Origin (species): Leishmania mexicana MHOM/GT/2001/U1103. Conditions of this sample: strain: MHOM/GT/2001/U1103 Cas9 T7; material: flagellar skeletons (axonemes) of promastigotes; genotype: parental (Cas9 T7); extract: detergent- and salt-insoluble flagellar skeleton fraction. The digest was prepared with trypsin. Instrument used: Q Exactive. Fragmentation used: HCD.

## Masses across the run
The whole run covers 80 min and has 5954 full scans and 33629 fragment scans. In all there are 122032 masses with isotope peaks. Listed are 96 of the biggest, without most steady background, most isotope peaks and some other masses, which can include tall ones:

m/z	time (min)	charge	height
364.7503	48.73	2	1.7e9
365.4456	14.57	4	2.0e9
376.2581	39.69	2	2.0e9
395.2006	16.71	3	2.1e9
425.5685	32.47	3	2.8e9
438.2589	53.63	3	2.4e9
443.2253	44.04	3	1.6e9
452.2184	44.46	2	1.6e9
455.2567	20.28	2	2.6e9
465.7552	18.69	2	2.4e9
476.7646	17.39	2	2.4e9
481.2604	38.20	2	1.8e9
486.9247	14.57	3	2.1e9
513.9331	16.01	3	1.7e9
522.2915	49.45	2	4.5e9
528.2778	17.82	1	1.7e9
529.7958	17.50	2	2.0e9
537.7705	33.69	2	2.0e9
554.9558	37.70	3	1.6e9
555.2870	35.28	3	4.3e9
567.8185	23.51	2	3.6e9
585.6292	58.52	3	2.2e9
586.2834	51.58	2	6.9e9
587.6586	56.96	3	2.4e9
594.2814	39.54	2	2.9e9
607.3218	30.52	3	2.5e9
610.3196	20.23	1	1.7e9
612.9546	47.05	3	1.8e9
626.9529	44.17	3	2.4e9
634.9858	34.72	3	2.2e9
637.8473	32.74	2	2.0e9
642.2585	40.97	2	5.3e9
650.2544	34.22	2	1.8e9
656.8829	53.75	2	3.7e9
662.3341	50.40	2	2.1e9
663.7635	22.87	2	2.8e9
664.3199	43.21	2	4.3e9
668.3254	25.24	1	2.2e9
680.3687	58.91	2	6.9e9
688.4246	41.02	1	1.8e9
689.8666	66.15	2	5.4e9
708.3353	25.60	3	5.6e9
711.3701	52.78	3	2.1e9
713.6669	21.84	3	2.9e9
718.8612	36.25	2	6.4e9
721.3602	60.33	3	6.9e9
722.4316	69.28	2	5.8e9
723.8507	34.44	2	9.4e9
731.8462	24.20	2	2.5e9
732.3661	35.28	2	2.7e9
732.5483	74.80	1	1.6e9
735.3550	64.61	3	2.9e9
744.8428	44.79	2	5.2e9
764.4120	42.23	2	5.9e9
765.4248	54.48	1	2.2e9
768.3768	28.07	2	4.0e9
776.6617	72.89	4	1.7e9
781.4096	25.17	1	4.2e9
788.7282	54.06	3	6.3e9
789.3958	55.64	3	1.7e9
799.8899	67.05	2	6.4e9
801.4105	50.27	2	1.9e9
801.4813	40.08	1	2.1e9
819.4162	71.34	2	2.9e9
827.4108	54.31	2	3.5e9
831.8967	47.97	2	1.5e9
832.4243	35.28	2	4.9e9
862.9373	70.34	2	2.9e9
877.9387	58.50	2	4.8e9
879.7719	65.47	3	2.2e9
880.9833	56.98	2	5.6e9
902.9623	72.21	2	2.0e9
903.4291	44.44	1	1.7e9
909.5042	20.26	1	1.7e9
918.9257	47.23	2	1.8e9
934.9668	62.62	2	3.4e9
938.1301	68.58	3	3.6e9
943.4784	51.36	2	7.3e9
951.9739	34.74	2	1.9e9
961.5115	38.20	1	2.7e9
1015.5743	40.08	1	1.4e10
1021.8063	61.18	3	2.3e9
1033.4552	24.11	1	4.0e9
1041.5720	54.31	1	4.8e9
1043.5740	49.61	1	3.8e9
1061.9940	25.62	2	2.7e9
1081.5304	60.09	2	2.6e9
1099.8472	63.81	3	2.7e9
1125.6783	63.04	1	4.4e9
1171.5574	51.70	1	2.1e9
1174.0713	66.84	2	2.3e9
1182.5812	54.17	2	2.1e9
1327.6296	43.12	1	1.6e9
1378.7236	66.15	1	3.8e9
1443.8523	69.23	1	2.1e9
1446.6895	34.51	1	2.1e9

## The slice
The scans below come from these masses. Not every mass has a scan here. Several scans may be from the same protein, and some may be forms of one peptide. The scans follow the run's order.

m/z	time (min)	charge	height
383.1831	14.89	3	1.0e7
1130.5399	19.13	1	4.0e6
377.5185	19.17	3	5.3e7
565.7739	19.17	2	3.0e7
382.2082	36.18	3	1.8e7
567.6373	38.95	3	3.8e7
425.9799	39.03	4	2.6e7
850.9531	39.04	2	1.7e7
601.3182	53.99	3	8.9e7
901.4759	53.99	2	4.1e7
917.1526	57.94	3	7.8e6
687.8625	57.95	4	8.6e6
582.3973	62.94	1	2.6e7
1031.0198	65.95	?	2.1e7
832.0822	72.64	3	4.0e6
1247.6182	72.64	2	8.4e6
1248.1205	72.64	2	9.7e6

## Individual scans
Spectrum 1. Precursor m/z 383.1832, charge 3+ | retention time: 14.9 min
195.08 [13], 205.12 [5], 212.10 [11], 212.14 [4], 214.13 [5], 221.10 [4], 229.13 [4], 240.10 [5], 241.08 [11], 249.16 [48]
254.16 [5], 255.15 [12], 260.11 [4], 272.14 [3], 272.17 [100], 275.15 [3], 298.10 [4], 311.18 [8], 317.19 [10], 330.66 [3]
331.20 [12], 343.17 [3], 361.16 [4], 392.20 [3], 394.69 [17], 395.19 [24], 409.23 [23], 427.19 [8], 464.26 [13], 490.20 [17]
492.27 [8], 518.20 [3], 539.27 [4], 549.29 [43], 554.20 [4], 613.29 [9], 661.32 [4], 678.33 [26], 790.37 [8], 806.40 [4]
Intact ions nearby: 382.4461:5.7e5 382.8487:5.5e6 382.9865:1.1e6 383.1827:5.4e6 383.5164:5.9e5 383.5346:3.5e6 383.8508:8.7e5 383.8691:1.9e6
Shortlist:
1) YIQEGM(+15.99)HPR picked at isotope +1 (prob. 0.30)
From: Chaperonin TCP20 (LMXM_13_1660, E9APJ0), if the peptide is right
Assigned peaks: y2 (272.17), y3 (409.23), y3++ (205.12), y5 (613.29), y2-H2O (254.16), y2-NH3 (255.15), y3-NH3 (392.20), y4-CH4SO (492.27), y5-CH4SO (549.29), y6-CH4SO (678.33), y7-NH3++ (427.19), a2 (249.16)

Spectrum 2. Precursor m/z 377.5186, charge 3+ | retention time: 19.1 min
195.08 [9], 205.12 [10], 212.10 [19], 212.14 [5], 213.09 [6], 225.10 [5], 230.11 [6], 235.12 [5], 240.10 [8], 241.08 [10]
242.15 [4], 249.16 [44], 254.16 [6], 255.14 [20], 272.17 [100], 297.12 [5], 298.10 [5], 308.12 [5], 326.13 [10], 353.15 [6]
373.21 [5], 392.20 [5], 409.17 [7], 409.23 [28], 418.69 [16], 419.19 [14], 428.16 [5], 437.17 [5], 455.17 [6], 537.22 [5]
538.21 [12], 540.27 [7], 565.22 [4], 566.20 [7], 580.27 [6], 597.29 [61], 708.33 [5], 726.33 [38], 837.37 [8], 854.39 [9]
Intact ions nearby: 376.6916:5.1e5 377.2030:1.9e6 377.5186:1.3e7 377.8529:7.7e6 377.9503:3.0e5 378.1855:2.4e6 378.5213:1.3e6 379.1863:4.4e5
Shortlist:
1) YIQEGMHPR (prob. 0.99)
From: Chaperonin TCP20 (LMXM_13_1660, E9APJ0)
Assigned peaks: y2 (272.17), y3 (409.23), y3++ (205.12), y4 (540.27), y5 (597.29), y6 (726.33), y7 (854.39), y2-H2O (254.16), y2-NH3 (255.14), y3-NH3 (392.20), y5-NH3 (580.27), y6-H2O (708.33), y7-NH3 (837.37), y7-H2O++ (418.69), y7-NH3++ (419.19), a2 (249.16), int. HP (235.12), int. IQ (242.15), int. GMH (326.13), int. EGMH (455.17)

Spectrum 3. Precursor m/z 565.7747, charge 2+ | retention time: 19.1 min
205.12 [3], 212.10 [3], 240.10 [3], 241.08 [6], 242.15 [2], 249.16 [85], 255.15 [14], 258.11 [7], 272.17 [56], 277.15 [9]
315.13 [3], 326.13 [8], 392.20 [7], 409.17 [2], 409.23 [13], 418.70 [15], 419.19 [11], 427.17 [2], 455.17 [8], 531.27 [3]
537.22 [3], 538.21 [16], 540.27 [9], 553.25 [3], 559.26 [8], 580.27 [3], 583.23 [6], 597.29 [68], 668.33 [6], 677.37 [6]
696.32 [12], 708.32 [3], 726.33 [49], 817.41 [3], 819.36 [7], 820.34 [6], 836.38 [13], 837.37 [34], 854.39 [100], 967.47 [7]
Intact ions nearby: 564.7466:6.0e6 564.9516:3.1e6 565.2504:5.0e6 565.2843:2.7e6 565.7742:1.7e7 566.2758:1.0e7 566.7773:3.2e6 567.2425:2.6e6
Same neutral mass as scan 2, at another charge and at about the same time. The peaks in common include that scan's y2, y3, y4, y5, y6 and y7.
Shortlist:
1) YIQEGMHPR (prob. 0.99)
From: Chaperonin TCP20 (LMXM_13_1660, E9APJ0)
Assigned peaks: y2 (272.17), y3 (409.23), y4 (540.27), y5 (597.29), y6 (726.33), y7 (854.39), y8 (967.47), b2 (277.15), y2-NH3 (255.15), y3-NH3 (392.20), y5-NH3 (580.27), y6-H2O (708.32), y7-H2O (836.38), y7-NH3 (837.37), y7-H2O++ (418.70), y7-NH3++ (419.19), a2 (249.16), int. QE-H2O (240.10), int. IQ (242.15), int. QE (258.11), int. QEG (315.13), int. GMH (326.13), int. EGMH (455.17)

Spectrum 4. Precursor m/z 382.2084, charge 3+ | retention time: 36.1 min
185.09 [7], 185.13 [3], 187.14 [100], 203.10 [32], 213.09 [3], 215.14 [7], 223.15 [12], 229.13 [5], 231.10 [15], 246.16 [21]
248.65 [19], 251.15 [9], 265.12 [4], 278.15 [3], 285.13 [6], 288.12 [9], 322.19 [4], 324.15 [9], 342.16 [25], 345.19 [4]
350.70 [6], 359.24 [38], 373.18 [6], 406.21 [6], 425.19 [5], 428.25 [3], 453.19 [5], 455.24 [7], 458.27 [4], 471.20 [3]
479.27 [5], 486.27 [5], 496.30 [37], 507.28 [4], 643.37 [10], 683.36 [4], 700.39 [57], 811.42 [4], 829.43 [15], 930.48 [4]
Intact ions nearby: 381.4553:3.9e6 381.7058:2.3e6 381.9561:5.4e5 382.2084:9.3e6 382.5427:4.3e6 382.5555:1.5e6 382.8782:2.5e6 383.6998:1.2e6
Shortlist:
1) TITEGFHIAR (prob. 0.99)
From: Chaperonin TCP20 (LMXM_13_1660, E9APJ0)
Assigned peaks: y2 (246.16), y3 (359.24), y4 (496.30), y4++ (248.65), y5 (643.37), y5++ (322.19), y6 (700.39), y6++ (350.70), y7 (829.43), y8 (930.48), b2 (215.14), y2-NH3 (229.13), y4-NH3 (479.27), y6-NH3 (683.36), y7-H2O (811.42), y7-H2O++ (406.21), a2 (187.14), int. IA (185.13), int. TE-CO (203.10), int. TE-H2O (213.09), int. HI-CO (223.15), int. TE (231.10), int. HI (251.15), int. FH (285.13), int. TEG (288.12), int. GFH (342.16), int. GFHI (455.24), int. EGFH (471.20)

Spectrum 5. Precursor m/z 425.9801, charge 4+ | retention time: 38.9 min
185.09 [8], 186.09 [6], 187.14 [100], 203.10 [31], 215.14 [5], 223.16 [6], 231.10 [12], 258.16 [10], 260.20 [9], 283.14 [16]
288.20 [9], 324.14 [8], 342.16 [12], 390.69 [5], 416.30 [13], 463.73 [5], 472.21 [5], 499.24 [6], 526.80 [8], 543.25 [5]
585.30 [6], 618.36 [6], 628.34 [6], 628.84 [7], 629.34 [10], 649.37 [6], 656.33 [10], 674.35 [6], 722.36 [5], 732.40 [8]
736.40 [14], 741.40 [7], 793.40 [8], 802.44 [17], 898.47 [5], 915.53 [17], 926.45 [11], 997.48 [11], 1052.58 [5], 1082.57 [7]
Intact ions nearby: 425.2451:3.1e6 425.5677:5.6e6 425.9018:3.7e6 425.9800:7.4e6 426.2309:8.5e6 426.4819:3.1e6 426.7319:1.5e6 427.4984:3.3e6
Relative to scan 4, the neutral mass is about 556.29 Da heavier. The peaks in common include that scan's b2. Shifted by that mass, divided by the ion's charge: scan 4's y2 to 802.44 (y7 here), y3 to 915.53 (y8 here), y4 to 1052.58 (y9 here), y4++ to 526.80 (y9++ here), y6++ to 628.84 (y11++ here).
Shortlist:
1) TITEGFHIARDEALK (prob. 0.90)
From: Chaperonin TCP20 (LMXM_13_1660, E9APJ0)
Assigned peaks: y2 (260.20), y7 (802.44), y8 (915.53), y9 (1052.58), y9++ (526.80), y11++ (628.84), b2 (215.14), a2 (187.14), int. GFH (342.16), int. ARDE (472.21), y11++ isotope (629.34)

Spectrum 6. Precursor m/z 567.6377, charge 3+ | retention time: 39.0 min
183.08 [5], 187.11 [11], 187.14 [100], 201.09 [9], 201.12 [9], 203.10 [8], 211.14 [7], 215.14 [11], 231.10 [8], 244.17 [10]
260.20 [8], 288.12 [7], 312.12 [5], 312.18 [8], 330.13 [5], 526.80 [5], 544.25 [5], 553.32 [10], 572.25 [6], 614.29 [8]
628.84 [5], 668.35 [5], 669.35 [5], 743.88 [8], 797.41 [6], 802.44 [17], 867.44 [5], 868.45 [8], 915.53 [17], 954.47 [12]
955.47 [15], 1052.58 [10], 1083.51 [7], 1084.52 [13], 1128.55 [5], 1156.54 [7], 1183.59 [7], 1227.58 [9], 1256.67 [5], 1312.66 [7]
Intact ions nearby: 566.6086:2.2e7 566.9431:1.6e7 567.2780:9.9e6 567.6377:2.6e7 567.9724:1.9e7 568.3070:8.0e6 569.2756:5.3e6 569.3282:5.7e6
The same neutral mass as scan 5, at another charge and at about the same time. The peaks in common include that scan's b2, y2, y7, y8, y9, y9++ and y11++.
Shortlist:
1) TITEGFHIARDEALK (prob. 0.90)
From: Chaperonin TCP20 (LMXM_13_1660, E9APJ0)
Assigned peaks: y2 (260.20), y7 (802.44), y8 (915.53), y9 (1052.58), y9++ (526.80), y11 (1256.67), y11++ (628.84), y13++ (743.88), b2 (215.14), a2 (187.14), int. EA-H2O (183.08), int. EA (201.09), int. TE-CO (203.10), int. TE (231.10), int. TEG (288.12)
Likely interfering peptide: SVEAEVESAQDQLHR, charge 3, m/z 566.61; its peaks: b2 (187.11), y2 (312.18), y4 (553.32), y5 (668.35), y7 (867.44), y8 (954.47), y9 (1083.51)

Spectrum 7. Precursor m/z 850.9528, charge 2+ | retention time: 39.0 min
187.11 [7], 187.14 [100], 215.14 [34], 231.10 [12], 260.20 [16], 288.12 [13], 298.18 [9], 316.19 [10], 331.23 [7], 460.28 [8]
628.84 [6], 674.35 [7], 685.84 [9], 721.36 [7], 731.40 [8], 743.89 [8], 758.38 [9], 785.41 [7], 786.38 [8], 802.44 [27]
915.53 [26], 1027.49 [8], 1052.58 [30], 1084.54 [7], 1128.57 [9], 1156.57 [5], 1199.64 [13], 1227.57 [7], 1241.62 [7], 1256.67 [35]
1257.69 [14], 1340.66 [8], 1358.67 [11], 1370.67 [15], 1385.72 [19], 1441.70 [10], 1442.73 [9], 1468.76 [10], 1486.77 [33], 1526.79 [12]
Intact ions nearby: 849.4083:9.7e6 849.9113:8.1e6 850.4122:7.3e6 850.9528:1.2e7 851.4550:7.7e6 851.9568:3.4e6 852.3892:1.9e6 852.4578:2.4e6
The same neutral mass as scan 6, in a different charge state and at about the same time. The peaks in common include scan 6's b2, y2, y7, y8, y9, y11, y11++ and y13++.
Shortlist:
1) TITEGFHIARDEALK (prob. 0.99)
From: Chaperonin TCP20 (LMXM_13_1660, E9APJ0)
Assigned peaks: y2 (260.20), y3 (331.23), y4 (460.28), y6 (731.40), y7 (802.44), y8 (915.53), y9 (1052.58), y10 (1199.64), y11 (1256.67), y11++ (628.84), y12 (1385.72), y13 (1486.77), y13++ (743.89), b2 (215.14), b3 (316.19), b7 (786.38), b11 (1241.62), b12 (1370.67), b12++ (685.84), b13 (1441.70), b13++ (721.36), y7-NH3 (785.41), y13-H2O (1468.76), b3-H2O (298.18), a2 (187.14), a7 (758.38), int. TE (231.10), int. TEG (288.12)

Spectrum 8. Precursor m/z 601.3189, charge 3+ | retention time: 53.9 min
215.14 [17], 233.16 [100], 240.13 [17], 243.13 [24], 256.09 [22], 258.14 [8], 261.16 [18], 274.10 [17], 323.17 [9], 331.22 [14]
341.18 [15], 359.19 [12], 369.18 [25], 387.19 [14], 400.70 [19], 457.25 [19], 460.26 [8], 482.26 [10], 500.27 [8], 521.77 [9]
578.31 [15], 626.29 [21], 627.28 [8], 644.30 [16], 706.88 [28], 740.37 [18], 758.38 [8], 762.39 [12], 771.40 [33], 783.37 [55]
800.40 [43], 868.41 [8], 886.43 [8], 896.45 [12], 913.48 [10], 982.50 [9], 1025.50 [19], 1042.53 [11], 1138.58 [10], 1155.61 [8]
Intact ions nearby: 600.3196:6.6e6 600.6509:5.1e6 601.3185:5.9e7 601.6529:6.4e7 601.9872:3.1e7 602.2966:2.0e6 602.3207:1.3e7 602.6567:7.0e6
Shortlist:
1) FLEGSIIEIPNEERR (prob. 0.99)
From: Chaperonin TCP20 (LMXM_13_1660, E9APJ0)
Assigned peaks: y2 (331.22), y3 (460.26), y6 (800.40), y6++ (400.70), y7 (913.48), y7++ (457.25), y8 (1042.53), y8++ (521.77), y9 (1155.61), y9++ (578.31), y12++ (706.88), y13++ (771.40), b2 (261.16), y6-NH3 (783.37), y7-NH3 (896.45), y8-NH3 (1025.50), y9-NH3 (1138.58), y13-H2O++ (762.39), a2 (233.16), int. LE-CO (215.14), int. GSI-H2O (240.13), int. LE (243.13), int. EGS-H2O (256.09), int. GSI (258.14), int. EGS (274.10), int. LEGS (387.19), int. PNEER (626.29)

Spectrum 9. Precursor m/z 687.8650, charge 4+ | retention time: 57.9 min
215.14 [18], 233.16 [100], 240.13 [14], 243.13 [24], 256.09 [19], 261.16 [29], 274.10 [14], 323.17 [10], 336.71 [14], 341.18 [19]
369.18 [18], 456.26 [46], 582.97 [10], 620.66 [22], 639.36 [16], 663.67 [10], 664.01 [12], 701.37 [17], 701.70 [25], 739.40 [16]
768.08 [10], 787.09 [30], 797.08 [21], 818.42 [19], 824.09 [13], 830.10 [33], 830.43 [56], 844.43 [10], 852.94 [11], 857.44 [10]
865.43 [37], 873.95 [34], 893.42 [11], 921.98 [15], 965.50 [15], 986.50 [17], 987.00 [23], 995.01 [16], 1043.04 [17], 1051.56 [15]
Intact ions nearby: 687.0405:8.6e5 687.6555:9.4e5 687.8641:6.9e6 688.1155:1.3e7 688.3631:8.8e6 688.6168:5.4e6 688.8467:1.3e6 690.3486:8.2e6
Against scan 8, this peptide measures about 946.50 Da heavier. The peaks in common include that scan's b2. Moved by the same mass, divided by the ion's charge: scan 8's y6++ to 873.95 (y14++ here), y8++ to 995.01 (y16++ here), y9++ to 1051.56 (y17++ here).
Shortlist:
1) FLEGSIIEIPNEERREYLTNVAR (prob. 0.80)
From: Chaperonin TCP20 (LMXM_13_1660, E9APJ0), if the peptide is right
Assigned peaks: y8 (965.50), y10++ (639.36), y14++ (873.95), y14+++ (582.97), y15+++ (620.66), y16++ (995.01), y16+++ (663.67), y17++ (1051.56), y17+++ (701.37), y19+++ (768.08), y20+++ (787.09), y21+++ (830.10), b2 (261.16), y14-NH3++ (865.43), y15-NH3++ (921.98), y16-NH3++ (986.50), y17-NH3++ (1043.04), a2 (233.16), int. LT (215.14), int. LE (243.13), int. EGS-H2O (256.09), int. EGS (274.10), y17+++ isotope (701.70), y21+++ isotope (830.43), y16-NH3++ isotope (987.00)

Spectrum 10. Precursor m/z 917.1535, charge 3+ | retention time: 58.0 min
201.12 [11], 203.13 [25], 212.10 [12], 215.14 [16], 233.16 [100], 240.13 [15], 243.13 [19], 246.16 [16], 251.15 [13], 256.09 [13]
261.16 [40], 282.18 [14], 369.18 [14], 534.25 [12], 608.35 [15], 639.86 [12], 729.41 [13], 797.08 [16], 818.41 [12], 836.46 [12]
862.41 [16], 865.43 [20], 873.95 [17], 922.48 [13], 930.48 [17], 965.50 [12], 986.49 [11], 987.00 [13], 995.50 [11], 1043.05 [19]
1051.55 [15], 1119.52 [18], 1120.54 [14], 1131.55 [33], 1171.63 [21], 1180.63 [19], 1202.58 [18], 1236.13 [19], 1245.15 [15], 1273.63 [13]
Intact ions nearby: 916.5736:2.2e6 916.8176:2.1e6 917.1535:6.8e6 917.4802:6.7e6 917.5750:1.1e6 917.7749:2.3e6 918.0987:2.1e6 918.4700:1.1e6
Shortlist:
1) FLEGSIIEIPNEERREYLTNVAR picked at isotope +1 (prob. 0.90)
From: Chaperonin TCP20 (LMXM_13_1660, E9APJ0)
Assigned peaks: y2 (246.16), y7 (836.46), y8 (965.50), y14++ (873.95), y15++ (930.48), y17++ (1051.55), b2 (261.16), b5 (534.25), b20++ (1202.58), y14-NH3++ (865.43), y16-NH3++ (986.49), y17-NH3++ (1043.05), y21-NH3++ (1236.13), a2 (233.16), int. SI (201.12), int. PN (212.10), int. LT (215.14), int. LE (243.13)

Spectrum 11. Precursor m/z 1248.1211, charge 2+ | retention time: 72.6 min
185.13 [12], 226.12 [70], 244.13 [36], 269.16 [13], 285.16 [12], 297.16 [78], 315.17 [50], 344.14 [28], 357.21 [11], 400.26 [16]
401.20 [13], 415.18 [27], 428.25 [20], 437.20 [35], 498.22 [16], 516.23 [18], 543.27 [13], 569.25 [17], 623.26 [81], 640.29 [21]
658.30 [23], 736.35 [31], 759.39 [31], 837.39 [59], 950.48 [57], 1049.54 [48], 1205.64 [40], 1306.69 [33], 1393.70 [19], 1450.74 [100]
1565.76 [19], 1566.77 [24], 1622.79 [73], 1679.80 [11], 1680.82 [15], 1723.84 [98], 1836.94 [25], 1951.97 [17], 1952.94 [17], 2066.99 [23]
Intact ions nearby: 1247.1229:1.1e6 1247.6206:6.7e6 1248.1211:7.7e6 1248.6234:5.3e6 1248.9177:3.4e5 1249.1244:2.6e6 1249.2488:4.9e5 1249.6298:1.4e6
Shortlist:
1) AATAIDDITGDGSTGVVLTIGEMMR picked at isotope +1 (prob. 0.99)
From: Chaperonin TCP20 (LMXM_13_1660, E9APJ0)
Assigned peaks: y3 (437.20), y5 (623.26), y6 (736.35), y7 (837.39), y8 (950.48), y9 (1049.54), y11 (1205.64), y12 (1306.69), y13 (1393.70), y14 (1450.74), y15 (1565.76), y16 (1622.79), y17 (1723.84), y20 (2066.99), b3 (244.13), b4 (315.17), b5 (428.25), b6 (543.27), b7 (658.30), b3-H2O (226.12), b4-H2O (297.16), b7-H2O (640.29), a5 (400.26), int. AI (185.13), int. IDD (344.14), int. ATAI (357.21), int. TAID (401.20), int. AIDD (415.18), y15 isotope (1566.77)

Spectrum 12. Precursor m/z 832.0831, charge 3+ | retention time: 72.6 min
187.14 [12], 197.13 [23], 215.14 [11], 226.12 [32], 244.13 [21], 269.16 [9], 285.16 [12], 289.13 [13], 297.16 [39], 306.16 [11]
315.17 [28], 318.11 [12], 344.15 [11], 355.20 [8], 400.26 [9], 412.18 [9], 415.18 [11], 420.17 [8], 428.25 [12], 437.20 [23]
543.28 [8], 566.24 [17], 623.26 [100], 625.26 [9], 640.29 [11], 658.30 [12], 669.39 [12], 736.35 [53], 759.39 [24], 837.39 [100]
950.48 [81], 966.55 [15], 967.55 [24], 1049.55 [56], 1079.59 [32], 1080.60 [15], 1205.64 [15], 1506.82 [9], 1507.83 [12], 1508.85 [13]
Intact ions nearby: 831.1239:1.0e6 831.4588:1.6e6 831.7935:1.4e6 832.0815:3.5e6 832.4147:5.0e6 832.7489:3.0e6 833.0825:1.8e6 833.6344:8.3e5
Shortlist:
1) AATAIDDITGDGSTGVVLTIGEMMR (prob. 0.90)
From: Chaperonin TCP20 (LMXM_13_1660, E9APJ0)
Assigned peaks: y2 (306.16), y3 (437.20), y4 (566.24), y5 (623.26), y6 (736.35), y7 (837.39), y8 (950.48), y9 (1049.55), y11 (1205.64), b3 (244.13), b4 (315.17), b5 (428.25), b6 (543.28), b7 (658.30), y2-NH3 (289.13), y3-NH3 (420.17), b3-H2O (226.12), b4-H2O (297.16), b7-H2O (640.29), a5 (400.26), int. IT-CO (187.14), int. IT-H2O (197.13), int. IT (215.14), int. GEM (318.11), int. IDD (344.15), int. AIDD (415.18)

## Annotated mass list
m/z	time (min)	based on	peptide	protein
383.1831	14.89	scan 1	YIQEGM(+15.99)HPR picked at isotope +1 (only a guess)	Chaperonin TCP20 (E9APJ0), if the peptide is right
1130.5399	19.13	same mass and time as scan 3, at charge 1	YIQEGMHPR	Chaperonin TCP20 (E9APJ0)
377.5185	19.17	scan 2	YIQEGMHPR	Chaperonin TCP20 (E9APJ0)
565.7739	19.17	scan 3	YIQEGMHPR	Chaperonin TCP20 (E9APJ0)
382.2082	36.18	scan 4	TITEGFHIAR	Chaperonin TCP20 (E9APJ0)
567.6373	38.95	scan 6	TITEGFHIARDEALK	Chaperonin TCP20 (E9APJ0)
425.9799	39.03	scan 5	TITEGFHIARDEALK	Chaperonin TCP20 (E9APJ0)
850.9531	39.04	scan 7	TITEGFHIARDEALK	Chaperonin TCP20 (E9APJ0)
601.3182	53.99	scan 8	FLEGSIIEIPNEERR	Chaperonin TCP20 (E9APJ0)
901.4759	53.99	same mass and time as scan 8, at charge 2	FLEGSIIEIPNEERR	Chaperonin TCP20 (E9APJ0)
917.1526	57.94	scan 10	FLEGSIIEIPNEERREYLTNVAR picked at isotope +1	Chaperonin TCP20 (E9APJ0)
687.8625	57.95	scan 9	FLEGSIIEIPNEERREYLTNVAR (uncertain)	Chaperonin TCP20 (E9APJ0), if the peptide is right
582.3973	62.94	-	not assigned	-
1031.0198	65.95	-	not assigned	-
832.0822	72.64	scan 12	AATAIDDITGDGSTGVVLTIGEMMR	Chaperonin TCP20 (E9APJ0)
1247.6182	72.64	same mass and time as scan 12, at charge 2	AATAIDDITGDGSTGVVLTIGEMMR	Chaperonin TCP20 (E9APJ0)
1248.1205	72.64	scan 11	AATAIDDITGDGSTGVVLTIGEMMR picked at isotope +1	Chaperonin TCP20 (E9APJ0)

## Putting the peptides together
- Scans 2, 3, 4, 5, 6, 7, 8, 10, 11 and 12: 6 peptides of Chaperonin TCP20 (LMXM_13_1660, E9APJ0). These scans cover residues 80-104 and 109-155 of its 538 residues. Scans 1 and 9 may belong here too.